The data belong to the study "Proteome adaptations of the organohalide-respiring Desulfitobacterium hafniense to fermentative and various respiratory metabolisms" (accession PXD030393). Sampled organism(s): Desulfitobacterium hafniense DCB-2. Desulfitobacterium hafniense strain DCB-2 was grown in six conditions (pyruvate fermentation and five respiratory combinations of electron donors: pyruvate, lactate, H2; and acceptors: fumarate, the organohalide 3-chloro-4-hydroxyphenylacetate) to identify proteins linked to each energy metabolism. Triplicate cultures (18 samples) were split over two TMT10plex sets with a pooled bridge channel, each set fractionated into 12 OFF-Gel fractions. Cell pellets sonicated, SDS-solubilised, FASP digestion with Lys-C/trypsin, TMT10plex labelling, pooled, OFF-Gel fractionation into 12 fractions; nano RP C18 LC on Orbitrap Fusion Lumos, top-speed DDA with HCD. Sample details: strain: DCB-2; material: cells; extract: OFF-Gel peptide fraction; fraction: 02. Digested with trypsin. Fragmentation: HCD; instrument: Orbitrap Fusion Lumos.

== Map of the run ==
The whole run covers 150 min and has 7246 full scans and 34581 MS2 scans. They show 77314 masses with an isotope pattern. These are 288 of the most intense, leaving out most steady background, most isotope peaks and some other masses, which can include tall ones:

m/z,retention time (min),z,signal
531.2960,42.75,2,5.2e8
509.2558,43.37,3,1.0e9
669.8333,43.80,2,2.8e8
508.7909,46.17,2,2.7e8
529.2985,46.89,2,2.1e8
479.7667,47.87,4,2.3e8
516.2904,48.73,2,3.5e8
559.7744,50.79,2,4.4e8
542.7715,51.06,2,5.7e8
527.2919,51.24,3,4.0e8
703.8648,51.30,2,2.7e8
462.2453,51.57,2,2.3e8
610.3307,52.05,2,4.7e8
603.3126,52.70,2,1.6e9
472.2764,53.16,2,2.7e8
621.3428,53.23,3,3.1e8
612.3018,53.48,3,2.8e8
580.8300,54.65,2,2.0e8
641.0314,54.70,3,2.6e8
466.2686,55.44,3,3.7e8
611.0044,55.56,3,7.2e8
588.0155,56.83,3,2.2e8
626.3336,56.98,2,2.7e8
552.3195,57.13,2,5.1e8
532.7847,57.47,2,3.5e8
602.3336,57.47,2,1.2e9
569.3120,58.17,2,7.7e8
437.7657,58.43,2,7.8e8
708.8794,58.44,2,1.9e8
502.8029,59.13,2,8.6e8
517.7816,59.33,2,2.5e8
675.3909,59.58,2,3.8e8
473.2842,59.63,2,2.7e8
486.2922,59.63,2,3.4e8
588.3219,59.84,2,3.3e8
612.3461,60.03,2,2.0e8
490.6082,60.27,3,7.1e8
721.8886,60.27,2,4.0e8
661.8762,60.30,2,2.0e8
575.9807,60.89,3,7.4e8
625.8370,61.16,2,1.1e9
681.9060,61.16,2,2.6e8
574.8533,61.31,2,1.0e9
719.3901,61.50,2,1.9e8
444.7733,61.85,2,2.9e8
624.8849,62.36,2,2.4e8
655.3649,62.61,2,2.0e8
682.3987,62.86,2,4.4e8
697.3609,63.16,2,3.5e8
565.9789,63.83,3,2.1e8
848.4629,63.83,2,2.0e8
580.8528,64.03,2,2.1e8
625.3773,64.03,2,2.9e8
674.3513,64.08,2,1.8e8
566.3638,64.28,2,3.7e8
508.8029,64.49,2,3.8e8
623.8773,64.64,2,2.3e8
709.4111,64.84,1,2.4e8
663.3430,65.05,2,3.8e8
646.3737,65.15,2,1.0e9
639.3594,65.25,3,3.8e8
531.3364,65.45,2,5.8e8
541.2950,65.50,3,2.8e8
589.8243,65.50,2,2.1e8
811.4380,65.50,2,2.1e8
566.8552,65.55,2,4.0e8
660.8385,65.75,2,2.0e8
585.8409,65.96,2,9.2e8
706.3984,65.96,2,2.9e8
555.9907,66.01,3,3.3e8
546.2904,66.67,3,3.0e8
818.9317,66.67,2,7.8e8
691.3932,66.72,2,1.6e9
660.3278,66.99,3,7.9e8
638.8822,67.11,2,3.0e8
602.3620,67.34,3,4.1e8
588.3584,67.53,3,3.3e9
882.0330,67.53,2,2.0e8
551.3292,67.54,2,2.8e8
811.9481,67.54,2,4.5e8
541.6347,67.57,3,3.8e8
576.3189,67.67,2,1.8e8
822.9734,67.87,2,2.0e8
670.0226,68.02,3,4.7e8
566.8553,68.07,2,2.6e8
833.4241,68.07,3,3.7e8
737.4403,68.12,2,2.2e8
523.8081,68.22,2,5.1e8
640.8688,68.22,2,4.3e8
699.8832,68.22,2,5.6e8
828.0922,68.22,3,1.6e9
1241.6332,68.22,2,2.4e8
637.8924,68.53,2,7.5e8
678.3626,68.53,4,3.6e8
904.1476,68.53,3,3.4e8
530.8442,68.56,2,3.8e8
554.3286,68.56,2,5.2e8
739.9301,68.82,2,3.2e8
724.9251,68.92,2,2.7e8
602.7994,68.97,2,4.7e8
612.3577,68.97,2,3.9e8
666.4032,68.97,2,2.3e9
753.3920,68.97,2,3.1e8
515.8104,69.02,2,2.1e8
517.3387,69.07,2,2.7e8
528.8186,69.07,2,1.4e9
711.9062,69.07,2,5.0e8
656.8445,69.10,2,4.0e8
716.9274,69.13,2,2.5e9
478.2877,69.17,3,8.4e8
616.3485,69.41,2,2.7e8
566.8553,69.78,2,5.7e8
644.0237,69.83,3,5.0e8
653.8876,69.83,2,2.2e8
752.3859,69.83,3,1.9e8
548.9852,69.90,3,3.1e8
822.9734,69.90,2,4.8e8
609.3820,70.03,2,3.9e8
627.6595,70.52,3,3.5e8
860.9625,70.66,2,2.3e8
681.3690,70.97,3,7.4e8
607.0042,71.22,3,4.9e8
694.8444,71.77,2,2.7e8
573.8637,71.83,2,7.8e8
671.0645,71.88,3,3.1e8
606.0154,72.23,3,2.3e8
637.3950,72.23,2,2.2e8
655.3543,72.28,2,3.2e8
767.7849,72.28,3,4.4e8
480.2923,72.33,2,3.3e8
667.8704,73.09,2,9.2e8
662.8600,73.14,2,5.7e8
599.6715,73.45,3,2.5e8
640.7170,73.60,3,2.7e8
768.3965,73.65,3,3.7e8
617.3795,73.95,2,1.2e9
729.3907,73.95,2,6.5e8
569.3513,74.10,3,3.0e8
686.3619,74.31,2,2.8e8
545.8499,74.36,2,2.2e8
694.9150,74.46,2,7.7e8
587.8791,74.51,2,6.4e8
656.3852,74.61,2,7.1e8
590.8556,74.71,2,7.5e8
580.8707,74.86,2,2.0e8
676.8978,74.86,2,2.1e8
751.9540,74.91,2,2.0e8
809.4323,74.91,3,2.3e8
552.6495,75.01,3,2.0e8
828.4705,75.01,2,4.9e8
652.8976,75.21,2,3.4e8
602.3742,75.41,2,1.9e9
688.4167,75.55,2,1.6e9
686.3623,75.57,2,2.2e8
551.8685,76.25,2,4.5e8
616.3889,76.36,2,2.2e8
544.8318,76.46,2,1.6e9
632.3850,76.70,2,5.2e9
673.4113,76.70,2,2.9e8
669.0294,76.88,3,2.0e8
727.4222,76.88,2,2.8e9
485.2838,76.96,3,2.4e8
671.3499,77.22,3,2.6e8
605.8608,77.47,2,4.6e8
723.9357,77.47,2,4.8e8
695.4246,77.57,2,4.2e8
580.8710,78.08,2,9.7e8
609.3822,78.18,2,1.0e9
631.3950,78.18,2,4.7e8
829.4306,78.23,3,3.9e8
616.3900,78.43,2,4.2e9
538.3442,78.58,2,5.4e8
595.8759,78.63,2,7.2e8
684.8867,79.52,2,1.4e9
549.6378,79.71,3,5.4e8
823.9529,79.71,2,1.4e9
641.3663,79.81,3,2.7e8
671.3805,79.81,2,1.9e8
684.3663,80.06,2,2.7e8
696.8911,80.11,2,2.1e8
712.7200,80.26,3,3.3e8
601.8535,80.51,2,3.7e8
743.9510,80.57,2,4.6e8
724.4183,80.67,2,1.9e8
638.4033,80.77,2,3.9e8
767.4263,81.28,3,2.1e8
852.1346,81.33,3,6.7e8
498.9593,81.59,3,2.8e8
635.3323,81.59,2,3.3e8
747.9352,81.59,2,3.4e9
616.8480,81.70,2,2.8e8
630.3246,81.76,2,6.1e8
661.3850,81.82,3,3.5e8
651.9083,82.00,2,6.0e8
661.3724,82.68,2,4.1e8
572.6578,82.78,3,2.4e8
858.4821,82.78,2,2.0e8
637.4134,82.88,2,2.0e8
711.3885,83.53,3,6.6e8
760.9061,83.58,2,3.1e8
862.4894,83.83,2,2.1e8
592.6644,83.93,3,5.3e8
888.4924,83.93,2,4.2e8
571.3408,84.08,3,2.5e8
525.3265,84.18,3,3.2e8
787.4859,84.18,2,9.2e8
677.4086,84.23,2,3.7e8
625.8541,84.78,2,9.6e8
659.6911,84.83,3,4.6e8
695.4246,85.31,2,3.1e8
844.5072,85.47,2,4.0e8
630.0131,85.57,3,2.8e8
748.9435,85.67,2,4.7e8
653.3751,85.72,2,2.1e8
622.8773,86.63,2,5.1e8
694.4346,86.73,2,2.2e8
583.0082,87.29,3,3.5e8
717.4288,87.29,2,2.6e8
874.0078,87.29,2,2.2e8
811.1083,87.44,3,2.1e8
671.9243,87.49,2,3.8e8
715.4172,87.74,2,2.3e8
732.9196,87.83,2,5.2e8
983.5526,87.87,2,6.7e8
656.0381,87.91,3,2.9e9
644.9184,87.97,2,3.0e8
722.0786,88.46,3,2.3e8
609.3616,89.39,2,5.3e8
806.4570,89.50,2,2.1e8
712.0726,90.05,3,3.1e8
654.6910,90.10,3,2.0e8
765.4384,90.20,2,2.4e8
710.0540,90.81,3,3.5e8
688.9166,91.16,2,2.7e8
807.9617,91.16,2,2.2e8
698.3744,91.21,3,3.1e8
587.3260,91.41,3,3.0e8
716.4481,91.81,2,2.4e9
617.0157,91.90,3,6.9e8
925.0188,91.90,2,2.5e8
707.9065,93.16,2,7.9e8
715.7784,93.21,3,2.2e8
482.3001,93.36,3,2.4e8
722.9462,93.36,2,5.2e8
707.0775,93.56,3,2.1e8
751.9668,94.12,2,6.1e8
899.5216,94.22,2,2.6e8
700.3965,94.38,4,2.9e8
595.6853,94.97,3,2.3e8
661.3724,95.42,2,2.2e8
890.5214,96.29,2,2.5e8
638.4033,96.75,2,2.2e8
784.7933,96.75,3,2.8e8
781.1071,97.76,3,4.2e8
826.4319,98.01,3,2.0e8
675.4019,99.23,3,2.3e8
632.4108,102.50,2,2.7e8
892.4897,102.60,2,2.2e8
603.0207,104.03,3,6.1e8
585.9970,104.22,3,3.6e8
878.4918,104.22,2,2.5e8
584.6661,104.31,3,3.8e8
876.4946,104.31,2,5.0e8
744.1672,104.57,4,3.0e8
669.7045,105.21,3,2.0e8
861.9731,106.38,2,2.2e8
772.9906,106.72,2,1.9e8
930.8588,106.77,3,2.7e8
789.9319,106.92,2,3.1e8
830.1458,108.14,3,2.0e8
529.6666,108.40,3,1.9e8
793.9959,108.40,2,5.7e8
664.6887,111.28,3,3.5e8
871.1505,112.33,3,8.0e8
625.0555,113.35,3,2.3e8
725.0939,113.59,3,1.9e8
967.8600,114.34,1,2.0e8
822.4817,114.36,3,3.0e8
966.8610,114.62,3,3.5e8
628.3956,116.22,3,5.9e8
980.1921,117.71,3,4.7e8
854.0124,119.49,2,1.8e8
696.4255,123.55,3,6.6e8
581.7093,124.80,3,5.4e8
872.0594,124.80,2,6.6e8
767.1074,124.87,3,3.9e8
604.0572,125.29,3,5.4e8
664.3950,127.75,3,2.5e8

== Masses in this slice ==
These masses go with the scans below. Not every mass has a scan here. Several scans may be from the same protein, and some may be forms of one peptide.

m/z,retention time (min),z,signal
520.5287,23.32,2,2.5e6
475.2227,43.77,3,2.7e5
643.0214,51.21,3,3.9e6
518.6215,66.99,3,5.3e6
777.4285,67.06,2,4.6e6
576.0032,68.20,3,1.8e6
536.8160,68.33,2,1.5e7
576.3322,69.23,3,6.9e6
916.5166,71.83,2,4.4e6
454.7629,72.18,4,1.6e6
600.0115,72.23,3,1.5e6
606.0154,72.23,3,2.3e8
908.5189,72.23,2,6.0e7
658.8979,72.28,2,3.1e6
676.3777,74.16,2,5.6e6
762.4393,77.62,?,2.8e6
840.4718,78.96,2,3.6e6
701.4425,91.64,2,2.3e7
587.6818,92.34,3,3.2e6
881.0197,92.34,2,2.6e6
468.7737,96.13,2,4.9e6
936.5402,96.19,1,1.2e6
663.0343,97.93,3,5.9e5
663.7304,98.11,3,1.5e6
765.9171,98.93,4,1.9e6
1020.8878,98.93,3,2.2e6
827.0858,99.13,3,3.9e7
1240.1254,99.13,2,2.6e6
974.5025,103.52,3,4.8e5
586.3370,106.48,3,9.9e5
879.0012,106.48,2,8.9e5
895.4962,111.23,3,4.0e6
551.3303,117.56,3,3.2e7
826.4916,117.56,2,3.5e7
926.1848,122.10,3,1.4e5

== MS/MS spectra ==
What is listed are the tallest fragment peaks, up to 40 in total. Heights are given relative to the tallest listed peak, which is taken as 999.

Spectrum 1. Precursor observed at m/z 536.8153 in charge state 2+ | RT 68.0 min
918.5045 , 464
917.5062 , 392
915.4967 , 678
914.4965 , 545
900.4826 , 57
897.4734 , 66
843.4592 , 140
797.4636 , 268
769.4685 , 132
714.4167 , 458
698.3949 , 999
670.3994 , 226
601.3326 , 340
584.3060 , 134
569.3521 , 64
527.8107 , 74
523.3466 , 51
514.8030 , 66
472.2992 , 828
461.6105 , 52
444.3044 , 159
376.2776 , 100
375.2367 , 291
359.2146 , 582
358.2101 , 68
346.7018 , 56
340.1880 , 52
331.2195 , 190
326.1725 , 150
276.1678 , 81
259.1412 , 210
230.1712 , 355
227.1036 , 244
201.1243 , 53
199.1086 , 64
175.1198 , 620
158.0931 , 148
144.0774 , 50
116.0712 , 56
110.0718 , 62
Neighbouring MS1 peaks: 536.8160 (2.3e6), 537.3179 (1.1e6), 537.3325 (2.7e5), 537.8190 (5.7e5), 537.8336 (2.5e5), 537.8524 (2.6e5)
Putative peptide: [TMT6plex]-ELPEVTR (0.99)
From: N-acetylmuramoyl-L-alanine amidase (Dhaf_4484, B8FWI7)
Matched peaks:
| m/z | ion |
|---|---|
| 175.1198 | y1+ |
| 276.1678 | y2+ |
| 375.2367 | y3+ |
| 601.3326 | y5+ |
| 714.4167 | y6+ |
| 359.2146 | b1+ |
| 472.2992 | b2+ |
| 569.3521 | b3+ |
| 698.3949 | b4+ |
| 797.4636 | b5+ |
| 158.0931 | y1-NH3+ |
| 259.1412 | y2-NH3+ |
| 358.2101 | y3-NH3+ |
| 584.3060 | y5-NH3+ |
| 331.2195 | a1+ |
| 444.3044 | a2+ |
| 670.3994 | a4+ |
| 769.4685 | a5+ |
| 527.8107 | parent-H2O++ |
| 199.1086 | int. PE-CO |
| 201.1243 | int. VT |
| 227.1036 | int. PE |
| 326.1725 | int. PEV |
| 340.1880 | int. LPE |
| 230.1712 | whole tag |

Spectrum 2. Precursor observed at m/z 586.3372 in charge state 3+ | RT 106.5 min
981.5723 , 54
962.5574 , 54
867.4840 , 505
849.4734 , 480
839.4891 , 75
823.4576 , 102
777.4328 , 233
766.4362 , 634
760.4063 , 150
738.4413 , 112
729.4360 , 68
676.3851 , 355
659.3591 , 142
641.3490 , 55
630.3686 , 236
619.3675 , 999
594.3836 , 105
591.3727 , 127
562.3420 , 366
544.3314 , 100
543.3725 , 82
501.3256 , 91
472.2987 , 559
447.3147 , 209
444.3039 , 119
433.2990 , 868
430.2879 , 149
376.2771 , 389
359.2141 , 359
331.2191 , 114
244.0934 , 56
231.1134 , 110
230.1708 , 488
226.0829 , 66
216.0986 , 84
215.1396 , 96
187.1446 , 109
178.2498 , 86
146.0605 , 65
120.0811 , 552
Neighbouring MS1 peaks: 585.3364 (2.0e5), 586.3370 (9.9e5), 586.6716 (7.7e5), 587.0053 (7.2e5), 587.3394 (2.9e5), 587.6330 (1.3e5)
Putative peptide: [TMT6plex]-EIFFTLTNEGK[TMT6plex] (0.99)
From: Transcriptional regulator, MarR family (Dhaf_0508, B8FU26)
Matched peaks:
| m/z | ion |
|---|---|
| 376.2771 | y1+ |
| 433.2990 | y2+ |
| 562.3420 | y3+ |
| 676.3851 | y4+ |
| 777.4328 | y5+ |
| 359.2141 | b1+ |
| 472.2987 | b2+ |
| 619.3675 | b3+ |
| 766.4362 | b4+ |
| 867.4840 | b5+ |
| 544.3314 | y3-H2O+ |
| 659.3591 | y4-NH3+ |
| 760.4063 | y5-NH3+ |
| 849.4734 | b5-H2O+ |
| 962.5574 | b6-H2O+ |
| 331.2191 | a1+ |
| 444.3039 | a2+ |
| 591.3727 | a3+ |
| 738.4413 | a4+ |
| 839.4891 | a5+ |
| 187.1446 | int. TL-CO |
| 215.1396 | int. TL |
| 216.0986 | int. TN |
| 226.0829 | int. NE-H2O |
| 244.0934 | int. NE |
| 120.0811 | immonium F |
| 230.1708 | whole tag |

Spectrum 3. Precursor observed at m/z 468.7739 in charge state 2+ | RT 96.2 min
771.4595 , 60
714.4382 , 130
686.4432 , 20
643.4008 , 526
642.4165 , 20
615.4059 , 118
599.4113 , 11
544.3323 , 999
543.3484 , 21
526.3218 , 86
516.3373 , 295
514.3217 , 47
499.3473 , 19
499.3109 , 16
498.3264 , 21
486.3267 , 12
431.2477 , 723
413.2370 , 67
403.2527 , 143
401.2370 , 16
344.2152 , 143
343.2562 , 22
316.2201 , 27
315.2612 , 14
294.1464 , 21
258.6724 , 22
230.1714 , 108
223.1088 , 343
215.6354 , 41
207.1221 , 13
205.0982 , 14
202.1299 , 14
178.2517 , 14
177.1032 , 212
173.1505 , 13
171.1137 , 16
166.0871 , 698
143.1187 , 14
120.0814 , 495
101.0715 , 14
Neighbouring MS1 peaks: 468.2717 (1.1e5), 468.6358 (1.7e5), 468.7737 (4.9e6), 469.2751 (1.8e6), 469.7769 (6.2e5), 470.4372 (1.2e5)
Putative peptide: [TMT6plex]-NSLVAGF (0.99)
From: Carbon monoxide dehydrogenase (Dhaf_2798, B8FXA3)
Matched peaks:
| m/z | ion |
|---|---|
| 166.0871 | y1+ |
| 223.1088 | y2+ |
| 294.1464 | y3+ |
| 344.2152 | b1+ |
| 431.2477 | b2+ |
| 544.3323 | b3+ |
| 643.4008 | b4+ |
| 714.4382 | b5+ |
| 771.4595 | b6+ |
| 205.0982 | y2-H2O+ |
| 413.2370 | b2-H2O+ |
| 526.3218 | b3-H2O+ |
| 316.2201 | a1+ |
| 403.2527 | a2+ |
| 516.3373 | a3+ |
| 615.4059 | a4+ |
| 686.4432 | a5+ |
| 143.1187 | int. VA-CO |
| 171.1137 | int. VA |
| 120.0814 | immonium F |
| 230.1714 | whole tag |

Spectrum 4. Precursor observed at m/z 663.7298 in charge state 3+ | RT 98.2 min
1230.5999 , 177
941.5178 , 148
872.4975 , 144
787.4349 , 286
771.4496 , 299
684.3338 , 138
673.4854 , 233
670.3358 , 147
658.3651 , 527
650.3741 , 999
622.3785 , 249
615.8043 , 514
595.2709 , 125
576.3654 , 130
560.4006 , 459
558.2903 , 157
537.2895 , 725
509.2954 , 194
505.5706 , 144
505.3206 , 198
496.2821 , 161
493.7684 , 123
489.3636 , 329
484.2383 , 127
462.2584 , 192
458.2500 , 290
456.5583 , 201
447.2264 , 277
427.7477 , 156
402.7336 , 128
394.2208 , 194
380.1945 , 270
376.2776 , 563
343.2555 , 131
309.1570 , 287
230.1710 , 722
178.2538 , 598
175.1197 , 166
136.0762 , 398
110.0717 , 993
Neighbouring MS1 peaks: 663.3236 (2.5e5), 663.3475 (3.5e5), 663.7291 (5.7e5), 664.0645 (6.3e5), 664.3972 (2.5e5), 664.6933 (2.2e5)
Putative peptide: [TMT6plex]-VAEEITSAGGTALAIK[TMT6plex] (0.90)
From: Short-chain dehydrogenase/reductase SDR (Dhaf_2647, B8FW61)
Matched peaks:
| m/z | ion |
|---|---|
| 376.2776 | y1+ |
| 489.3636 | y2+ |
| 560.4006 | y3+ |
| 673.4854 | y4+ |
| 658.3651 | b4+ |
| 771.4496 | b5+ |
| 872.4975 | b6+ |
| 941.5178 | b7-H2O+ |
| 230.1710 | whole tag |

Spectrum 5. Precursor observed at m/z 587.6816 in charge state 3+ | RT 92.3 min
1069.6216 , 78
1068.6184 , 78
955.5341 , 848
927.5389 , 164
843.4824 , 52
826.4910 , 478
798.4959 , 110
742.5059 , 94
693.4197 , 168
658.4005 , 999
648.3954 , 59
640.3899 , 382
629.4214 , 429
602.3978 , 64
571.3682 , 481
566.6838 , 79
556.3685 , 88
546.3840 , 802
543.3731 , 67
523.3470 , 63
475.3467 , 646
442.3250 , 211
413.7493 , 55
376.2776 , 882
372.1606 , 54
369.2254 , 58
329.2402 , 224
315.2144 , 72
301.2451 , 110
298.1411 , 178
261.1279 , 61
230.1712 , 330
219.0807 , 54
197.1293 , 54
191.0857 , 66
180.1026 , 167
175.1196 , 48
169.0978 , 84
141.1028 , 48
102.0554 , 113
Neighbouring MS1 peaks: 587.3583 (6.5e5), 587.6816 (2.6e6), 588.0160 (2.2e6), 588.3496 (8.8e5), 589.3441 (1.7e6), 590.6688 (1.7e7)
Putative peptide: [TMT6plex]-VLESPAELM[Oxidation]AVK[TMT6plex] (0.99)
From: Imidazole glycerol phosphate synthase subunit HisH (hisH, B8FP22)
Matched peaks:
| m/z | ion |
|---|---|
| 376.2776 | y1+ |
| 475.3467 | y2+ |
| 546.3840 | y3+ |
| 693.4197 | y4+ |
| 329.2402 | b1+ |
| 442.3250 | b2+ |
| 571.3682 | b3+ |
| 658.4005 | b4+ |
| 826.4910 | b6+ |
| 955.5341 | b7+ |
| 1068.6184 | b8+ |
| 629.4214 | y4-CH4SO+ |
| 742.5059 | y5-CH4SO+ |
| 640.3899 | b4-H2O+ |
| 301.2451 | a1+ |
| 543.3731 | a3+ |
| 798.4959 | a6+ |
| 927.5389 | a7+ |
| 141.1028 | int. PA-CO |
| 169.0978 | int. PA |
| 191.0857 | int. M[Oxidation]A-CO |
| 219.0807 | int. M[Oxidation]A |
| 261.1279 | int. LM[Oxidation] |
| 298.1411 | int. PAE |
| 102.0554 | immonium E |
| 230.1712 | whole tag |
| 1069.6216 | b8+ M+1 |

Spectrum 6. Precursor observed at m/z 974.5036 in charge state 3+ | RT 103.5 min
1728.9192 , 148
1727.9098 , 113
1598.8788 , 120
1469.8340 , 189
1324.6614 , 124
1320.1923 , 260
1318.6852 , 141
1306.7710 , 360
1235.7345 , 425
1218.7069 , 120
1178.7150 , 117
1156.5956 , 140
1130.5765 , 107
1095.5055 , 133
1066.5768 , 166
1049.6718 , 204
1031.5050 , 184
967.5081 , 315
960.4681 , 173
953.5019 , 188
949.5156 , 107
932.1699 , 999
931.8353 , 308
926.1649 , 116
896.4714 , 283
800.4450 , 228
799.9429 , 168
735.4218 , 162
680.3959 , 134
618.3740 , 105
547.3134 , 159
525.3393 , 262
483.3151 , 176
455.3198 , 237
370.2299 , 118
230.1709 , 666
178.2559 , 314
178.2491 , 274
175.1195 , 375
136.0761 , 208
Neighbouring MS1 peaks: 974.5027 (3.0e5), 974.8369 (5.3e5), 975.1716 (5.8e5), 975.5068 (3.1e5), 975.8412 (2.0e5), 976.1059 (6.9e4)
Putative peptide: [TMT6plex]-M[Oxidation]GLM[Oxidation]NSEAVEEYAGEGLK[TMT6plex]SFIR (0.99)
From: Carbon monoxide dehydrogenase (Dhaf_2798, B8FXA3)
Matched peaks:
| m/z | ion |
|---|---|
| 175.1195 | y1+ |
| 1049.6718 | y7+ |
| 525.3393 | y7++ |
| 1178.7150 | y8+ |
| 1235.7345 | y9+ |
| 618.3740 | y9++ |
| 1306.7710 | y10+ |
| 1469.8340 | y11+ |
| 735.4218 | y11++ |
| 1598.8788 | y12+ |
| 799.9429 | y12++ |
| 1727.9098 | y13+ |
| 949.5156 | y15++ |
| 547.3134 | b3+ |
| 1095.5055 | b8+ |
| 1218.7069 | y9-NH3+ |
| 370.2299 | b2-CH4SO+ |
| 483.3151 | b3-CH4SO+ |
| 960.4681 | b7-CH4SO+ |
| 1031.5050 | b8-CH4SO+ |
| 1130.5765 | b9-CH4SO+ |
| 136.0761 | immonium Y |
| 230.1709 | whole tag |
| 800.4450 | y12++ M+1 |
| 1728.9192 | y13+ M+1 |

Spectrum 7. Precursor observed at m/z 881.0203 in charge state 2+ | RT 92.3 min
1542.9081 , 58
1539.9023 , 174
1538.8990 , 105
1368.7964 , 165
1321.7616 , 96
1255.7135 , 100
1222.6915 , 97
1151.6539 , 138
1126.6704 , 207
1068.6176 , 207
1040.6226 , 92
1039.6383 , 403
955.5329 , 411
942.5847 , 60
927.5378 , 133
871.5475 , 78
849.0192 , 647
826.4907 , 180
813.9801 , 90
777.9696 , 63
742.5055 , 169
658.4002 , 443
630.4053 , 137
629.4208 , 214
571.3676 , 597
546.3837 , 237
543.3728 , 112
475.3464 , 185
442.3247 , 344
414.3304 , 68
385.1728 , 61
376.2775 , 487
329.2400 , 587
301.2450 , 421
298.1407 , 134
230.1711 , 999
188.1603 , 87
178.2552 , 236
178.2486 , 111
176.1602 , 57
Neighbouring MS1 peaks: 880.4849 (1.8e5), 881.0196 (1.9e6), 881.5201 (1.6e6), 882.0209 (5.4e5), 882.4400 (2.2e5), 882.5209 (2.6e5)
The same neutral mass as scan 5, in a different charge state and at about the same time. Shared peaks include scan 5's b3+, b4+, b6+, b7+, b8+, y1+, y2+ and y3+.
Putative peptide: [TMT6plex]-VLESPAELM[Oxidation]AVK[TMT6plex] (0.99)
From: Imidazole glycerol phosphate synthase subunit HisH (hisH, B8FP22)
Matched peaks:
| m/z | ion |
|---|---|
| 376.2775 | y1+ |
| 475.3464 | y2+ |
| 546.3837 | y3+ |
| 329.2400 | b1+ |
| 442.3247 | b2+ |
| 571.3676 | b3+ |
| 658.4002 | b4+ |
| 826.4907 | b6+ |
| 955.5329 | b7+ |
| 1068.6176 | b8+ |
| 629.4208 | y4-CH4SO+ |
| 742.5055 | y5-CH4SO+ |
| 871.5475 | y6-CH4SO+ |
| 942.5847 | y7-CH4SO+ |
| 1039.6383 | y8-CH4SO+ |
| 1126.6704 | y9-CH4SO+ |
| 1255.7135 | y10-CH4SO+ |
| 1368.7964 | y11-CH4SO+ |
| 1151.6539 | b9-CH4SO+ |
| 1222.6915 | b10-CH4SO+ |
| 1321.7616 | b11-CH4SO+ |
| 301.2450 | a1+ |
| 414.3304 | a2+ |
| 543.3728 | a3+ |
| 630.4053 | a4+ |
| 927.5378 | a7+ |
| 1040.6226 | a8+ |
| 849.0192 | parent-CH4SO++ |
| 298.1407 | int. PAE |
| 385.1728 | int. ESPA |
| 230.1711 | whole tag |

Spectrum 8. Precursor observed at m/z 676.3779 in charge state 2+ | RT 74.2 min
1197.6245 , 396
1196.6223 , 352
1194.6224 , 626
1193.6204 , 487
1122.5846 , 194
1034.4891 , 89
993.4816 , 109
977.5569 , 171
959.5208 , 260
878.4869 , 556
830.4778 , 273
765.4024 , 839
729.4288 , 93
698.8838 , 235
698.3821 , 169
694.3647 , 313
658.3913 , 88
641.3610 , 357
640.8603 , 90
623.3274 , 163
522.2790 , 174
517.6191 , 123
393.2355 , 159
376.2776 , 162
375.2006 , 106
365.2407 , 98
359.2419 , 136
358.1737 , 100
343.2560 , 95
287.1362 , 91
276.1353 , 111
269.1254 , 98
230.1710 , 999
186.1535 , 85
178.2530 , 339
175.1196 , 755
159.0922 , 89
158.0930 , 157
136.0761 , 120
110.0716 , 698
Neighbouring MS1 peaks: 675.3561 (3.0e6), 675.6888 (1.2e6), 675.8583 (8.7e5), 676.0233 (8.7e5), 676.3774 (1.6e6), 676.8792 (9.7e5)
Putative peptide: [TMT6plex]-YETAALVAER (0.99)
From: N-acetylmuramoyl-L-alanine amidase (Dhaf_4484, B8FWI7)
Matched peaks:
| m/z | ion |
|---|---|
| 175.1196 | y1+ |
| 375.2006 | y3+ |
| 658.3913 | y6+ |
| 729.4288 | y7+ |
| 830.4778 | y8+ |
| 959.5208 | y9+ |
| 393.2355 | b1+ |
| 522.2790 | b2+ |
| 623.3274 | b3+ |
| 694.3647 | b4+ |
| 765.4024 | b5+ |
| 878.4869 | b6+ |
| 977.5569 | b7+ |
| 158.0930 | y1-NH3+ |
| 287.1362 | y2-NH3+ |
| 358.1737 | y3-NH3+ |
| 641.3610 | y6-NH3+ |
| 365.2407 | a1+ |
| 136.0761 | immonium Y |
| 230.1710 | whole tag |

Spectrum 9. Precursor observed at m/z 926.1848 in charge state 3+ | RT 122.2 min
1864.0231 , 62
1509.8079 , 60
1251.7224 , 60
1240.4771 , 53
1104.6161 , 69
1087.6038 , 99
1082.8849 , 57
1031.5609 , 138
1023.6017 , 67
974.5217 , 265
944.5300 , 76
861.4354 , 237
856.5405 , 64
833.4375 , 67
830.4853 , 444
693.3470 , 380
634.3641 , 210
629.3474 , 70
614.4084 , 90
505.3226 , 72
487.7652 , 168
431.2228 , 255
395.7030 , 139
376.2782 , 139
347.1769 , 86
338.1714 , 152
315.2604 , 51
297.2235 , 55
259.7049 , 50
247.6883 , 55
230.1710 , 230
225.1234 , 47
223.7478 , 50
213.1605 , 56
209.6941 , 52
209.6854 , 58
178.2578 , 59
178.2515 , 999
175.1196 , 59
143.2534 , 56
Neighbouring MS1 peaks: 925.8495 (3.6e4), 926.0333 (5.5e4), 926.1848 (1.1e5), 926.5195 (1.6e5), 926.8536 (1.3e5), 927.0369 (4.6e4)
Putative peptide: [TMT6plex]-NTTM[Oxidation]PAILVELGFISNPVEEK[TMT6plex] (0.99)
From: N-acetylmuramoyl-L-alanine amidase (Dhaf_4484, B8FWI7)
Matched peaks:
| m/z | ion |
|---|---|
| 376.2782 | y1+ |
| 505.3226 | y2+ |
| 634.3641 | y3+ |
| 830.4853 | y5+ |
| 944.5300 | y6+ |
| 1031.5609 | y7+ |
| 693.3470 | b4+ |
| 861.4354 | b6+ |
| 974.5217 | b7+ |
| 1087.6038 | b8+ |
| 629.3474 | b4-CH4SO+ |
| 1023.6017 | b8-CH4SO+ |
| 1251.7224 | b10-CH4SO+ |
| 833.4375 | a6+ |
| 230.1710 | whole tag |

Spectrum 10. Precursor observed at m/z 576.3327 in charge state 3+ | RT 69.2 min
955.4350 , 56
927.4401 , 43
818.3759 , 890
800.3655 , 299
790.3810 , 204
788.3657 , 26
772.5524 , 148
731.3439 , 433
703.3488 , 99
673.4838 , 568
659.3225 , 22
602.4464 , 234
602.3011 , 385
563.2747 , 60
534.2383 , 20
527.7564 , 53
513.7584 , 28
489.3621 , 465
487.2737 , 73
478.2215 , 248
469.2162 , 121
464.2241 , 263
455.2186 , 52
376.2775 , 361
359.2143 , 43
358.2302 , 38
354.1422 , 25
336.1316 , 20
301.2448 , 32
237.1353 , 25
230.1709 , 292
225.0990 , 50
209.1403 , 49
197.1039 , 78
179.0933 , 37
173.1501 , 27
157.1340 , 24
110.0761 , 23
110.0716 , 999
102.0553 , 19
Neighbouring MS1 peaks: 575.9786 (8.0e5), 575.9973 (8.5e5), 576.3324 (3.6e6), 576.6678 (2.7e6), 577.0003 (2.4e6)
Putative peptide: [TMT6plex]-Q[Deamidated]QDESHVAILK[TMT6plex] (0.55); or [TMT6plex]-QQ[Deamidated]DESHVAILK[TMT6plex] (0.45)
From: Carbon monoxide dehydrogenase (Dhaf_2798, B8FXA3)
Matched peaks (best match):
| m/z | ion |
|---|---|
| 376.2775 | y1+ |
| 489.3621 | y2+ |
| 602.4464 | y3+ |
| 673.4838 | y4+ |
| 772.5524 | y5+ |
| 359.2143 | b1+ |
| 487.2737 | b2+ |
| 602.3011 | b3+ |
| 731.3439 | b4+ |
| 818.3759 | b5+ |
| 955.4350 | b6+ |
| 478.2215 | b6++ |
| 527.7564 | b7++ |
| 563.2747 | b8++ |
| 800.3655 | b5-H2O+ |
| 469.2162 | b6-H2O++ |
| 703.3488 | a4+ |
| 790.3810 | a5+ |
| 927.4401 | a6+ |
| 197.1039 | int. SH-CO |
| 209.1403 | int. HV-CO |
| 225.0990 | int. SH |
| 237.1353 | int. HV |
| 336.1316 | int. ESH-H2O |
| 354.1422 | int. ESH |
| 102.0553 | immonium E |
| 110.0716 | immonium H |
| 230.1709 | whole tag |

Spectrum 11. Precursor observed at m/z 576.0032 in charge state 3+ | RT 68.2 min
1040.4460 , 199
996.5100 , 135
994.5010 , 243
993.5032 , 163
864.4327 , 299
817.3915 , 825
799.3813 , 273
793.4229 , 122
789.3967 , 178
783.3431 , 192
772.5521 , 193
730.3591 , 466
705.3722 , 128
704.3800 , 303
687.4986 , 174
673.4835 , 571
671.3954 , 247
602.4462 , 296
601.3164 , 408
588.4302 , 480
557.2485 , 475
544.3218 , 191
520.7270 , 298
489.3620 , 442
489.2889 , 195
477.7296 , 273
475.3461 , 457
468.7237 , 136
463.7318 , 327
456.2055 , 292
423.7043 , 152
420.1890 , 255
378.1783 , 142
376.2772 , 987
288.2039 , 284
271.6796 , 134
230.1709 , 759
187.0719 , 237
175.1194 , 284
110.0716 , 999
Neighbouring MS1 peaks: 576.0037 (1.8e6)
Putative peptide: [TMT6plex]-QQDESHVAILK[TMT6plex] (0.99)
From: Carbon monoxide dehydrogenase (Dhaf_2798, B8FXA3)
Matched peaks:
| m/z | ion |
|---|---|
| 376.2772 | y1+ |
| 489.3620 | y2+ |
| 602.4462 | y3+ |
| 673.4835 | y4+ |
| 772.5521 | y5+ |
| 601.3164 | b3+ |
| 730.3591 | b4+ |
| 817.3915 | b5+ |
| 477.7296 | b6++ |
| 799.3813 | b5-H2O+ |
| 468.7237 | b6-H2O++ |
| 789.3967 | a5+ |
| 110.0716 | immonium H |
| 230.1709 | whole tag |

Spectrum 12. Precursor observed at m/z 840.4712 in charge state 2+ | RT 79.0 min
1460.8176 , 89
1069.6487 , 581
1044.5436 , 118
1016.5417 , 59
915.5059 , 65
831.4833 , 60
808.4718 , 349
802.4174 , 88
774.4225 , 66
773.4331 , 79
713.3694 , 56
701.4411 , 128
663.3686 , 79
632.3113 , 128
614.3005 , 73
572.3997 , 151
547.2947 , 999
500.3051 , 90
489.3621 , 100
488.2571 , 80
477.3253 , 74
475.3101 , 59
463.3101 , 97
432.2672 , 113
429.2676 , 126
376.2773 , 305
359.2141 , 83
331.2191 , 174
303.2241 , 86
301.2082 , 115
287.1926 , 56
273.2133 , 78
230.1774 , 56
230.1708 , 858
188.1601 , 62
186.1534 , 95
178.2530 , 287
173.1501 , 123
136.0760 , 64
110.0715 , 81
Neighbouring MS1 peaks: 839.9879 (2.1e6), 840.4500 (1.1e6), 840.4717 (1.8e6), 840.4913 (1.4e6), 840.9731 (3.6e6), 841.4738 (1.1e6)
Putative peptide: [TMT6plex]-TTDPGTIEM[Oxidation]LK[TMT6plex] (0.99)
From: Carbon monoxide dehydrogenase (Dhaf_2798, B8FXA3)
Matched peaks:
| m/z | ion |
|---|---|
| 376.2773 | y1+ |
| 489.3621 | y2+ |
| 331.2191 | b1+ |
| 432.2672 | b2+ |
| 547.2947 | b3+ |
| 802.4174 | b6+ |
| 915.5059 | b7+ |
| 1044.5436 | b8+ |
| 572.3997 | y3-CH4SO+ |
| 701.4411 | y4-CH4SO+ |
| 1069.6487 | y8-CH4SO+ |
| 303.2241 | a1+ |
| 774.4225 | a6+ |
| 808.4718 | parent-CH4SO++ |
| 230.1708 | whole tag |

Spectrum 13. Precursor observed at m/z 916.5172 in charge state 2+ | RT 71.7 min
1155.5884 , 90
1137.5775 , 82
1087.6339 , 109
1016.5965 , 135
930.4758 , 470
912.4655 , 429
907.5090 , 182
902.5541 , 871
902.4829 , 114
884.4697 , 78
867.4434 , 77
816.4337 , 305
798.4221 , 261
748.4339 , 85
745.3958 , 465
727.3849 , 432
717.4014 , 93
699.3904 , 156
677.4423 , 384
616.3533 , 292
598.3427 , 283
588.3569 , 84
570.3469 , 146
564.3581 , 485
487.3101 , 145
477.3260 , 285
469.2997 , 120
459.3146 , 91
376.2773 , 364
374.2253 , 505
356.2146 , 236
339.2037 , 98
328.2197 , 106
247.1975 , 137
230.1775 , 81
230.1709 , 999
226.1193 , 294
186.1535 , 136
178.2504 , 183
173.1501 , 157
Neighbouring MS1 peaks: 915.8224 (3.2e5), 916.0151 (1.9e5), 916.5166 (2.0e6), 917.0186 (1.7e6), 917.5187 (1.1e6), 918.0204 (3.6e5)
Putative peptide: unidentified

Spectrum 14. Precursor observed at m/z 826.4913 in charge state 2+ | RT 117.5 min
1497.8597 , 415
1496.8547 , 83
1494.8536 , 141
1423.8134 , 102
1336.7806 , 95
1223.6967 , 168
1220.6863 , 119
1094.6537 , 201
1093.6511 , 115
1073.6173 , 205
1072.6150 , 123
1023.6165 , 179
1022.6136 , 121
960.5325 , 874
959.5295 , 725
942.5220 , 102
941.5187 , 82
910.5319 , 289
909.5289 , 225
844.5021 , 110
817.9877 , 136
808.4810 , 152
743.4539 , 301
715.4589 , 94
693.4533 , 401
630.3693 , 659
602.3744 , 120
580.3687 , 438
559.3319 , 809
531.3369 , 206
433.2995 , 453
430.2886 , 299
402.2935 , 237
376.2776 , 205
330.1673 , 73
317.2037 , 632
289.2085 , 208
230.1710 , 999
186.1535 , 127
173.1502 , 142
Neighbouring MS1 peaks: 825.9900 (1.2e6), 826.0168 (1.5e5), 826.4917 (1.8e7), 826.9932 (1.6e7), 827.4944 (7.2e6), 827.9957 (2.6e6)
Putative peptide: [TMT6plex]-SIEALTDIFGK[TMT6plex] (0.99)
From: Carbon monoxide dehydrogenase (Dhaf_2798, B8FXA3)
Matched peaks:
| m/z | ion |
|---|---|
| 376.2776 | y1+ |
| 433.2995 | y2+ |
| 580.3687 | y3+ |
| 693.4533 | y4+ |
| 808.4810 | y5+ |
| 909.5289 | y6+ |
| 1022.6136 | y7+ |
| 1093.6511 | y8+ |
| 317.2037 | b1+ |
| 430.2886 | b2+ |
| 559.3319 | b3+ |
| 630.3693 | b4+ |
| 743.4539 | b5+ |
| 844.5021 | b6+ |
| 959.5295 | b7+ |
| 1072.6150 | b8+ |
| 941.5187 | b7-H2O+ |
| 289.2085 | a1+ |
| 402.2935 | a2+ |
| 531.3369 | a3+ |
| 602.3744 | a4+ |
| 715.4589 | a5+ |
| 330.1673 | int. LTD |
| 230.1710 | whole tag |
| 960.5325 | b7+ M+1 |

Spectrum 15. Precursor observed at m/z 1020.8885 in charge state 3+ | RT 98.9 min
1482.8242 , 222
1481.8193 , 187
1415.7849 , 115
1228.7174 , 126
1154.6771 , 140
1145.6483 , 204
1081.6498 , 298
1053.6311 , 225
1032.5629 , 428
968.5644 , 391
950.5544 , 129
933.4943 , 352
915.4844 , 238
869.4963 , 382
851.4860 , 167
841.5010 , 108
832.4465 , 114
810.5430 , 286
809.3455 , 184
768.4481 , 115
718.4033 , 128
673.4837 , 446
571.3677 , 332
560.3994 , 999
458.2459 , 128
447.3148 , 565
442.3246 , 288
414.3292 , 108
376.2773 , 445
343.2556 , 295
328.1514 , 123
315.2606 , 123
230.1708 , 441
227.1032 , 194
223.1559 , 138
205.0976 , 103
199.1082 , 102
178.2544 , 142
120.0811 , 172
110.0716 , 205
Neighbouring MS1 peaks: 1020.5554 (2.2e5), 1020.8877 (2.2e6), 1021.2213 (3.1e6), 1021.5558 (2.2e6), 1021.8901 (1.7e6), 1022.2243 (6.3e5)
Putative peptide: [TMT6plex]-LVEM[Oxidation]GGTVIFGETPETTGGEHILAK[TMT6plex] (0.99)
From: Altronate dehydratase (Dhaf_4418, B8FVM1)
Matched peaks:
| m/z | ion |
|---|---|
| 376.2773 | y1+ |
| 447.3148 | y2+ |
| 560.3994 | y3+ |
| 673.4837 | y4+ |
| 810.5430 | y5+ |
| 1053.6311 | y8+ |
| 1154.6771 | y9+ |
| 1481.8193 | y12+ |
| 343.2556 | b1+ |
| 442.3246 | b2+ |
| 571.3677 | b3+ |
| 718.4033 | b4+ |
| 832.4465 | b6+ |
| 933.4943 | b7+ |
| 1032.5629 | b8+ |
| 1145.6483 | b9+ |
| 768.4481 | b6-CH4SO+ |
| 869.4963 | b7-CH4SO+ |
| 915.4844 | b7-H2O+ |
| 968.5644 | b8-CH4SO+ |
| 1081.6498 | b9-CH4SO+ |
| 1228.7174 | b10-CH4SO+ |
| 315.2606 | a1+ |
| 414.3292 | a2+ |
| 199.1082 | int. TP |
| 205.0976 | int. FG |
| 227.1032 | int. PE |
| 328.1514 | int. ETP |
| 110.0716 | immonium H |
| 120.0811 | immonium F |
| 230.1708 | whole tag |
| 1482.8242 | y12+ M+1 |

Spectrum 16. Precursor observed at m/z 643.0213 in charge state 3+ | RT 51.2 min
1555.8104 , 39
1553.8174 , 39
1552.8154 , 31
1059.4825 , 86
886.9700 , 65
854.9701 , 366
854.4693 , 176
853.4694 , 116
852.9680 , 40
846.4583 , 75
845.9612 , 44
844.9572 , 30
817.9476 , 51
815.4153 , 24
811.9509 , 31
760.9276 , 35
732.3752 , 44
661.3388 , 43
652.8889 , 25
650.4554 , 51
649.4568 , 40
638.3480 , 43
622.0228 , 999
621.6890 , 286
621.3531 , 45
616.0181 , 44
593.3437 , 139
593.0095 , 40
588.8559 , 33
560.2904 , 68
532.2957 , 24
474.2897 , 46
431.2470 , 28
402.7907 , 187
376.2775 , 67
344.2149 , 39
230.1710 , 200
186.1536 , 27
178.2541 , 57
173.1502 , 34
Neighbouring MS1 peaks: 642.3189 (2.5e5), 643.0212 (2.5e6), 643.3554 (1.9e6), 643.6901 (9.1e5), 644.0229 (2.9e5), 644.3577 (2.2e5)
Putative peptide: [TMT6plex]-NSETAM[Oxidation]EDAK[TMT6plex]K[TMT6plex] (0.90)
From: Carbon monoxide dehydrogenase (Dhaf_2798, B8FXA3)
Matched peaks:
| m/z | ion |
|---|---|
| 376.2775 | y1+ |
| 402.7907 | y3++ |
| 344.2149 | b1+ |
| 431.2470 | b2+ |
| 560.2904 | b3+ |
| 661.3388 | b4+ |
| 732.3752 | b5+ |
| 815.4153 | b6-CH4SO+ |
| 1059.4825 | b8-CH4SO+ |
| 532.2957 | a3+ |
| 621.6890 | parent-CH4SO+++ |
| 230.1710 | whole tag |

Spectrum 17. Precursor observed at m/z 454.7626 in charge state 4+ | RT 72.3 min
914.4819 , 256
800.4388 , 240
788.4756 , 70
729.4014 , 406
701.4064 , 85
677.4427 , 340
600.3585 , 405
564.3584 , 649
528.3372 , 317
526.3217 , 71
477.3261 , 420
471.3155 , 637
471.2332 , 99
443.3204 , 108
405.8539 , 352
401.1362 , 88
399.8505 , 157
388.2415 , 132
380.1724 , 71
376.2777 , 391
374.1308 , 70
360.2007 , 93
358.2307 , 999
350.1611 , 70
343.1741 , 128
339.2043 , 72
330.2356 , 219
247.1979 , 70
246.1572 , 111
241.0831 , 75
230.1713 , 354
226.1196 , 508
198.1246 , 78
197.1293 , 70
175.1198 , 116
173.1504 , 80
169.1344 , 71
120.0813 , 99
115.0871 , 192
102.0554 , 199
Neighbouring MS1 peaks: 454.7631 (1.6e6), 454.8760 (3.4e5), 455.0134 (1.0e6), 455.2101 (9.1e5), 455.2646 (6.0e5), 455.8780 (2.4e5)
Putative peptide: [TMT6plex]-QLEEANPQLSTK[TMT6plex] (0.99)
From: Carbon monoxide dehydrogenase (Dhaf_2798, B8FXA3)
Matched peaks:
| m/z | ion |
|---|---|
| 376.2777 | y1+ |
| 477.3261 | y2+ |
| 564.3584 | y3+ |
| 677.4427 | y4+ |
| 358.2307 | b1+ |
| 471.3155 | b2+ |
| 600.3585 | b3+ |
| 729.4014 | b4+ |
| 800.4388 | b5+ |
| 914.4819 | b6+ |
| 788.4756 | y5-NH3+ |
| 330.2356 | a1+ |
| 443.3204 | a2+ |
| 701.4064 | a4+ |
| 198.1246 | int. PQ-CO |
| 226.1196 | int. PQ |
| 339.2043 | int. PQL |
| 102.0554 | immonium E |
| 230.1713 | whole tag |

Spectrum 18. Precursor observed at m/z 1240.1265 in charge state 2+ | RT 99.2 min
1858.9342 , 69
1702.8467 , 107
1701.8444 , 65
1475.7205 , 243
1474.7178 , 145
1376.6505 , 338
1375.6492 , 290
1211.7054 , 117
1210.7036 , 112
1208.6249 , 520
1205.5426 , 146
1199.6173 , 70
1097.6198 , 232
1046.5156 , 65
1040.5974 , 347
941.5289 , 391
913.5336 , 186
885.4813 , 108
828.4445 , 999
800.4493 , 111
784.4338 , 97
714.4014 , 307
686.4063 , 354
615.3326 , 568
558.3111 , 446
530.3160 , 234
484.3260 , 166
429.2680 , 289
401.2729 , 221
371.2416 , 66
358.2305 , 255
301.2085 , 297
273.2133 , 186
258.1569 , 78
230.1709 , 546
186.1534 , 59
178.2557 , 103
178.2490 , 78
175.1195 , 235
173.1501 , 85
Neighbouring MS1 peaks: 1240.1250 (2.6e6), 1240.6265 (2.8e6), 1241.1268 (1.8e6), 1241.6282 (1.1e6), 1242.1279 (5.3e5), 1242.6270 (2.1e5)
Putative peptide: [TMT6plex]-AGAEGVNIVGIC[Carbamidomethyl]C[Carbamidomethyl]TGNELLM[Oxidation]R (0.99)
From: Carbon monoxide dehydrogenase (Dhaf_2798, B8FXA3)
Matched peaks:
| m/z | ion |
|---|---|
| 175.1195 | y1+ |
| 301.2085 | b1+ |
| 358.2305 | b2+ |
| 429.2680 | b3+ |
| 558.3111 | b4+ |
| 615.3326 | b5+ |
| 714.4014 | b6+ |
| 828.4445 | b7+ |
| 941.5289 | b8+ |
| 1040.5974 | b9+ |
| 1097.6198 | b10+ |
| 1210.7036 | b11+ |
| 258.1569 | y2-CH4SO+ |
| 371.2416 | y3-CH4SO+ |
| 484.3260 | y4-CH4SO+ |
| 530.3160 | y4-H2O+ |
| 784.4338 | y7-CH4SO+ |
| 885.4813 | y8-CH4SO+ |
| 1205.5426 | y10-CH4SO+ |
| 1375.6492 | y12-CH4SO+ |
| 1474.7178 | y13-CH4SO+ |
| 1701.8444 | y15-CH4SO+ |
| 273.2133 | a1+ |
| 401.2729 | a3+ |
| 686.4063 | a6+ |
| 800.4493 | a7+ |
| 913.5336 | a8+ |
| 230.1709 | whole tag |
| 1211.7054 | b11+ M+1 |
| 1376.6505 | y12-CH4SO+ M+1 |
| 1475.7205 | y13-CH4SO+ M+1 |
| 1702.8467 | y15-CH4SO+ M+1 |

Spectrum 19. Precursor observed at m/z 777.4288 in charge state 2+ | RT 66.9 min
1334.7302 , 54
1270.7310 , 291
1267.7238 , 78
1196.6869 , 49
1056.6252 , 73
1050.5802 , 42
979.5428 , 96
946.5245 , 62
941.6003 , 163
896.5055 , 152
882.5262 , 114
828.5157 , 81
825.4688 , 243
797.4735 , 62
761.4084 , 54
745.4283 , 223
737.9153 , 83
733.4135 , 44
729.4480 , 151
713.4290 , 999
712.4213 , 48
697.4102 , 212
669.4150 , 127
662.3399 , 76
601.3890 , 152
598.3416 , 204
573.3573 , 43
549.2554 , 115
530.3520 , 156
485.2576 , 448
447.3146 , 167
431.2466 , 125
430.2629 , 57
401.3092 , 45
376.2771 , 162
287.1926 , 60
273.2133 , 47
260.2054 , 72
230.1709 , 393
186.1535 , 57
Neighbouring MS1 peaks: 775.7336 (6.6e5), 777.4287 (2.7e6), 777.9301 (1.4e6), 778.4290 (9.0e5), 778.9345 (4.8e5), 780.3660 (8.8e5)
Putative peptide: [TMT6plex]-GM[Oxidation]DLVQAM[Oxidation]AK[TMT6plex] (0.90)
From: Carbon monoxide dehydrogenase (Dhaf_2798, B8FXA3)
Matched peaks:
| m/z | ion |
|---|---|
| 376.2771 | y1+ |
| 447.3146 | y2+ |
| 287.1926 | b1+ |
| 549.2554 | b3+ |
| 662.3399 | b4+ |
| 761.4084 | b5+ |
| 530.3520 | y3-CH4SO+ |
| 601.3890 | y4-CH4SO+ |
| 729.4480 | y5-CH4SO+ |
| 828.5157 | y6-CH4SO+ |
| 941.6003 | y7-CH4SO+ |
| 1056.6252 | y8-CH4SO+ |
| 485.2576 | b3-CH4SO+ |
| 598.3416 | b4-CH4SO+ |
| 697.4102 | b5-CH4SO+ |
| 825.4688 | b6-CH4SO+ |
| 896.5055 | b7-CH4SO+ |
| 733.4135 | a5+ |
| 745.4283 | parent-CH4SO++ |
| 230.1709 | whole tag |

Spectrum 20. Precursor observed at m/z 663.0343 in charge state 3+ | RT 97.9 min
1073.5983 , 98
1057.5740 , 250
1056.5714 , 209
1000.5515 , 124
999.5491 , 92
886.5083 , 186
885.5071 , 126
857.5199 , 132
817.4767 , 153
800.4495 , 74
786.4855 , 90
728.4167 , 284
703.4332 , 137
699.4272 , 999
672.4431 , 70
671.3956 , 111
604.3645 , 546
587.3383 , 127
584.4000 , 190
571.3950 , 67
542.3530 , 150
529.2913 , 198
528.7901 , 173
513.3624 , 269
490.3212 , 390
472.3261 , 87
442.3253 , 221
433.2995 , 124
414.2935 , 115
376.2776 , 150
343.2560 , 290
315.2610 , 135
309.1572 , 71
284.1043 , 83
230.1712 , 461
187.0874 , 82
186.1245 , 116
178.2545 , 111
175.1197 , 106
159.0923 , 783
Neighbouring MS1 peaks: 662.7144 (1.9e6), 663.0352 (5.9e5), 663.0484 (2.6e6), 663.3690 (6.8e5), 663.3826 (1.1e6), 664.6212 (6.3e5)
Putative peptide: [TMT6plex]-IAQEGWSEANTVILAR (0.99)
From: N-acetylmuramoyl-L-alanine amidase (Dhaf_4484, B8FWI7)
Matched peaks:
| m/z | ion |
|---|---|
| 175.1197 | y1+ |
| 472.3261 | y4+ |
| 571.3950 | y5+ |
| 672.4431 | y6+ |
| 786.4855 | y7+ |
| 857.5199 | y8+ |
| 1073.5983 | y10+ |
| 343.2560 | b1+ |
| 414.2935 | b2+ |
| 542.3530 | b3+ |
| 671.3956 | b4+ |
| 728.4167 | b5+ |
| 1056.5714 | y10-NH3+ |
| 528.7901 | y10-NH3++ |
| 315.2610 | a1+ |
| 159.0923 | immonium W |
| 230.1712 | whole tag |
| 529.2913 | y10-NH3++ M+1 |
| 1057.5740 | y10-NH3+ M+1 |

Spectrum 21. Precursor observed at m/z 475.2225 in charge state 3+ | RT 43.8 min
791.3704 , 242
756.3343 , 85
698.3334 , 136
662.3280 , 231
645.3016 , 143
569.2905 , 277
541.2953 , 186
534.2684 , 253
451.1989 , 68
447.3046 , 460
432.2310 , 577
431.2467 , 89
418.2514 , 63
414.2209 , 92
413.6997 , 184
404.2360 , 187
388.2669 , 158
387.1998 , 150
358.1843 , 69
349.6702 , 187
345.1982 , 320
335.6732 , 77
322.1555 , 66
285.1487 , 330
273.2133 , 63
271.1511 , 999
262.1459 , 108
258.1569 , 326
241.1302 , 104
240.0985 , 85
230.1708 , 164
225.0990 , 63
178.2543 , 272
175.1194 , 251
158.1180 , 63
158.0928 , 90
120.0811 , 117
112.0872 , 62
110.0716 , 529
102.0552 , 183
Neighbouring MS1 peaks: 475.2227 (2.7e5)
Putative peptide: [TMT6plex]-DSHEQFEM[Oxidation]R (0.75)
Matched peaks:
| m/z | ion |
|---|---|
| 175.1194 | y1+ |
| 322.1555 | y2+ |
| 451.1989 | y3+ |
| 345.1982 | b1+ |
| 432.2310 | b2+ |
| 569.2905 | b3+ |
| 285.1487 | b3++ |
| 698.3334 | b4+ |
| 349.6702 | b4++ |
| 413.6997 | b5++ |
| 158.0928 | y1-NH3+ |
| 258.1569 | y2-CH4SO+ |
| 387.1998 | y3-CH4SO+ |
| 534.2684 | y4-CH4SO+ |
| 662.3280 | y5-CH4SO+ |
| 791.3704 | y6-CH4SO+ |
| 414.2209 | b2-H2O+ |
| 404.2360 | a2+ |
| 541.2953 | a3+ |
| 225.0990 | int. SH |
| 102.0552 | immonium E |
| 110.0716 | immonium H |
| 112.0872 | immonium R-NH3 |
| 120.0811 | immonium F |
| 230.1708 | whole tag |

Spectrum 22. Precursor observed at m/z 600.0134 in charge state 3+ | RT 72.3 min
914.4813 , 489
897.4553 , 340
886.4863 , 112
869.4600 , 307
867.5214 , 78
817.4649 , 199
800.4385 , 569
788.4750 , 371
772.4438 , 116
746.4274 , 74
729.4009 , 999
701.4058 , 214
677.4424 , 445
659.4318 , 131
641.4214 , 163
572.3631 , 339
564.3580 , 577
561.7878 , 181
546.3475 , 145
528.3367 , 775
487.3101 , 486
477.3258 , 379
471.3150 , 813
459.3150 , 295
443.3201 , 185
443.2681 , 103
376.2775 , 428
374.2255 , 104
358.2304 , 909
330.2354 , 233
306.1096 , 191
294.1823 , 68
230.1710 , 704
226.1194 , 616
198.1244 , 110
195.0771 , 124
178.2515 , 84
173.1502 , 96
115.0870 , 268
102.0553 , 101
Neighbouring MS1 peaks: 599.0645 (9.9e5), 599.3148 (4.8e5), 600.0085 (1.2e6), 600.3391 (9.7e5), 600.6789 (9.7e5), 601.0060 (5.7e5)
Putative peptide: unknown

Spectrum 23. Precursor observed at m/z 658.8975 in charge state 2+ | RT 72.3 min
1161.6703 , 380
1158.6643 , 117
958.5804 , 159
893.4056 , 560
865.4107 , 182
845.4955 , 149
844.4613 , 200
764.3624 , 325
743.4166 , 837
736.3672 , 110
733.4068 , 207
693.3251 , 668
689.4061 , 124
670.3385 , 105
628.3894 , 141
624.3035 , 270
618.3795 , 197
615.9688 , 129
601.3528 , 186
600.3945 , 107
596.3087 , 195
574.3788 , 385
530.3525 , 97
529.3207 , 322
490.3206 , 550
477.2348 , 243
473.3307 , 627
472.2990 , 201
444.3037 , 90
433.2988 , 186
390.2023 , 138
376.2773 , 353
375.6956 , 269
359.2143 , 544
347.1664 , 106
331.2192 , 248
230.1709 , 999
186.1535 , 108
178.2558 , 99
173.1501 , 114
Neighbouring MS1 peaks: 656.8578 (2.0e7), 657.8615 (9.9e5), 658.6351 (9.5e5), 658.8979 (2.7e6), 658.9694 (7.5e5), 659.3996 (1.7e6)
Putative peptide: [TMT6plex]-ELGVDTPK[TMT6plex] (0.99)
From: Carbon monoxide dehydrogenase (Dhaf_2798, B8FXA3)
Matched peaks:
| m/z | ion |
|---|---|
| 376.2773 | y1+ |
| 473.3307 | y2+ |
| 574.3788 | y3+ |
| 689.4061 | y4+ |
| 845.4955 | y6+ |
| 958.5804 | y7+ |
| 359.2143 | b1+ |
| 472.2990 | b2+ |
| 529.3207 | b3+ |
| 628.3894 | b4+ |
| 743.4166 | b5+ |
| 844.4613 | b6+ |
| 331.2192 | a1+ |
| 444.3037 | a2+ |
| 600.3945 | a4+ |
| 230.1709 | whole tag |

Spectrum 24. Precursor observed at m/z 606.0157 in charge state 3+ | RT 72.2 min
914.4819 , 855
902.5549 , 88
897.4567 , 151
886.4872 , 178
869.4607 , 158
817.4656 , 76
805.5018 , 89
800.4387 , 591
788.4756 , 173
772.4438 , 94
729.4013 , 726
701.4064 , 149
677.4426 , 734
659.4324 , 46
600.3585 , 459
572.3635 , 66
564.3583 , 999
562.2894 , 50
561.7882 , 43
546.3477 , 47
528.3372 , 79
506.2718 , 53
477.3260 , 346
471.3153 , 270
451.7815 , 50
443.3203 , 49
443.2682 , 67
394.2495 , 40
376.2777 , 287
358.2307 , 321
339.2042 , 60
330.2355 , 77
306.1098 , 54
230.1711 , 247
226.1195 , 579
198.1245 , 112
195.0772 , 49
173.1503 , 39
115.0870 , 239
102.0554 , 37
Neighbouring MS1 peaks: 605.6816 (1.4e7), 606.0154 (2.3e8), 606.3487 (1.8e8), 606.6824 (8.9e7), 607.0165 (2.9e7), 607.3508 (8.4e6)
The same neutral mass as scan 17, at another charge and at about the same time. The peaks in common include that scan's b3+, b4+, b5+, b6+, y1+, y2+, y3+ and y4+.
Putative peptide: [TMT6plex]-QLEEANPQLSTK[TMT6plex] (0.99)
From: Carbon monoxide dehydrogenase (Dhaf_2798, B8FXA3)
Matched peaks:
| m/z | ion |
|---|---|
| 376.2777 | y1+ |
| 477.3260 | y2+ |
| 564.3583 | y3+ |
| 677.4426 | y4+ |
| 805.5018 | y5+ |
| 902.5549 | y6+ |
| 451.7815 | y6++ |
| 358.2307 | b1+ |
| 471.3153 | b2+ |
| 600.3585 | b3+ |
| 729.4013 | b4+ |
| 800.4387 | b5+ |
| 914.4819 | b6+ |
| 546.3477 | y3-H2O+ |
| 659.4324 | y4-H2O+ |
| 788.4756 | y5-NH3+ |
| 394.2495 | y5-H2O++ |
| 443.2682 | y6-NH3++ |
| 897.4567 | b6-NH3+ |
| 330.2355 | a1+ |
| 443.3203 | a2+ |
| 572.3635 | a3+ |
| 701.4064 | a4+ |
| 772.4438 | a5+ |
| 886.4872 | a6+ |
| 198.1245 | int. PQ-CO |
| 226.1195 | int. PQ |
| 339.2042 | int. PQL |
| 102.0554 | immonium E |
| 230.1711 | whole tag |

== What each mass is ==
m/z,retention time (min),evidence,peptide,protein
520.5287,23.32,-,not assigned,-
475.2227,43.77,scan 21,[TMT6plex]-DSHEQFEM[Oxidation]R (uncertain),-
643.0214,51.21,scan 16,[TMT6plex]-NSETAM[Oxidation]EDAK[TMT6plex]K[TMT6plex],Carbon monoxide dehydrogenase (B8FXA3)
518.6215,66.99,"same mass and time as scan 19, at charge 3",[TMT6plex]-GM[Oxidation]DLVQAM[Oxidation]AK[TMT6plex],Carbon monoxide dehydrogenase (B8FXA3)
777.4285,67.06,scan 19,[TMT6plex]-GM[Oxidation]DLVQAM[Oxidation]AK[TMT6plex],Carbon monoxide dehydrogenase (B8FXA3)
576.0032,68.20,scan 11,[TMT6plex]-QQDESHVAILK[TMT6plex],Carbon monoxide dehydrogenase (B8FXA3)
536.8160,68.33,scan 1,[TMT6plex]-ELPEVTR,N-acetylmuramoyl-L-alanine amidase (B8FWI7)
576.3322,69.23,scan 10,[TMT6plex]-Q[Deamidated]QDESHVAILK[TMT6plex] (site uncertain),Carbon monoxide dehydrogenase (B8FXA3)
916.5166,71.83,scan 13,not assigned,-
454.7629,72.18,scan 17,[TMT6plex]-QLEEANPQLSTK[TMT6plex],Carbon monoxide dehydrogenase (B8FXA3)
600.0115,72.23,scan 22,not assigned,-
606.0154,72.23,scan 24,[TMT6plex]-QLEEANPQLSTK[TMT6plex],Carbon monoxide dehydrogenase (B8FXA3)
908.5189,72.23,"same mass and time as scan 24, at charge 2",[TMT6plex]-QLEEANPQLSTK[TMT6plex],Carbon monoxide dehydrogenase (B8FXA3)
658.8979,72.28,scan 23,[TMT6plex]-ELGVDTPK[TMT6plex],Carbon monoxide dehydrogenase (B8FXA3)
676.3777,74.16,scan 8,[TMT6plex]-YETAALVAER,N-acetylmuramoyl-L-alanine amidase (B8FWI7)
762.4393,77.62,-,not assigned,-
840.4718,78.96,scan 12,[TMT6plex]-TTDPGTIEM[Oxidation]LK[TMT6plex],Carbon monoxide dehydrogenase (B8FXA3)
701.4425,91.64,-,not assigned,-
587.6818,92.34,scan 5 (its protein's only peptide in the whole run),[TMT6plex]-VLESPAELM[Oxidation]AVK[TMT6plex],hisH (rests on one peptide)
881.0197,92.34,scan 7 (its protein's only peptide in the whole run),[TMT6plex]-VLESPAELM[Oxidation]AVK[TMT6plex],hisH (rests on one peptide)
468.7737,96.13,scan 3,[TMT6plex]-NSLVAGF,Carbon monoxide dehydrogenase (B8FXA3)
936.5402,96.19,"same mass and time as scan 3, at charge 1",[TMT6plex]-NSLVAGF,Carbon monoxide dehydrogenase (B8FXA3)
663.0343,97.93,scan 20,[TMT6plex]-IAQEGWSEANTVILAR,N-acetylmuramoyl-L-alanine amidase (B8FWI7)
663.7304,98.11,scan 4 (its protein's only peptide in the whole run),[TMT6plex]-VAEEITSAGGTALAIK[TMT6plex],Short-chain dehydrogenase/reductase SDR (B8FW61) (rests on one peptide)
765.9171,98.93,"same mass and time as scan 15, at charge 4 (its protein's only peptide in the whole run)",[TMT6plex]-LVEM[Oxidation]GGTVIFGETPETTGGEHILAK[TMT6plex],Altronate dehydratase (B8FVM1) (rests on one peptide)
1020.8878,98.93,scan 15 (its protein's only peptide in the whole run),[TMT6plex]-LVEM[Oxidation]GGTVIFGETPETTGGEHILAK[TMT6plex],Altronate dehydratase (B8FVM1) (rests on one peptide)
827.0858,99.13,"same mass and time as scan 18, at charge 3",[TMT6plex]-AGAEGVNIVGIC[Carbamidomethyl]C[Carbamidomethyl]TGNELLM[Oxidation]R,Carbon monoxide dehydrogenase (B8FXA3)
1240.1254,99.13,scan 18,[TMT6plex]-AGAEGVNIVGIC[Carbamidomethyl]C[Carbamidomethyl]TGNELLM[Oxidation]R,Carbon monoxide dehydrogenase (B8FXA3)
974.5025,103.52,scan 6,[TMT6plex]-M[Oxidation]GLM[Oxidation]NSEAVEEYAGEGLK[TMT6plex]SFIR,Carbon monoxide dehydrogenase (B8FXA3)
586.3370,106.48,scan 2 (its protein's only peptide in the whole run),[TMT6plex]-EIFFTLTNEGK[TMT6plex],"Transcriptional regulator, MarR family (B8FU26) (rests on one peptide)"
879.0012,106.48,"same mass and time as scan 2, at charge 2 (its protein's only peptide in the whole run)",[TMT6plex]-EIFFTLTNEGK[TMT6plex],"Transcriptional regulator, MarR family (B8FU26) (rests on one peptide)"
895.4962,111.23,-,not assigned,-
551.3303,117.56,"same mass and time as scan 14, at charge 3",[TMT6plex]-SIEALTDIFGK[TMT6plex],Carbon monoxide dehydrogenase (B8FXA3)
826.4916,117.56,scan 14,[TMT6plex]-SIEALTDIFGK[TMT6plex],Carbon monoxide dehydrogenase (B8FXA3)
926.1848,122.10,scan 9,[TMT6plex]-NTTM[Oxidation]PAILVELGFISNPVEEK[TMT6plex],N-acetylmuramoyl-L-alanine amidase (B8FWI7)

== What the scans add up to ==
- Scans 1, 8, 9 and 20: 4 peptides of N-acetylmuramoyl-L-alanine amidase (Dhaf_4484, B8FWI7). These scans cover residues 50-65, 143-152, 191-197 and 498-518 of its 543 residues.
- Scans 3, 6, 10, 11, 12, 14, 16, 17, 18, 19, 23 and 24: 10 peptides of Carbon monoxide dehydrogenase (Dhaf_2798, B8FXA3). These scans cover residues 28-38, 304-324, 388-398, 422-439, 473-483, 505-538 and 554-571 of its 672 residues.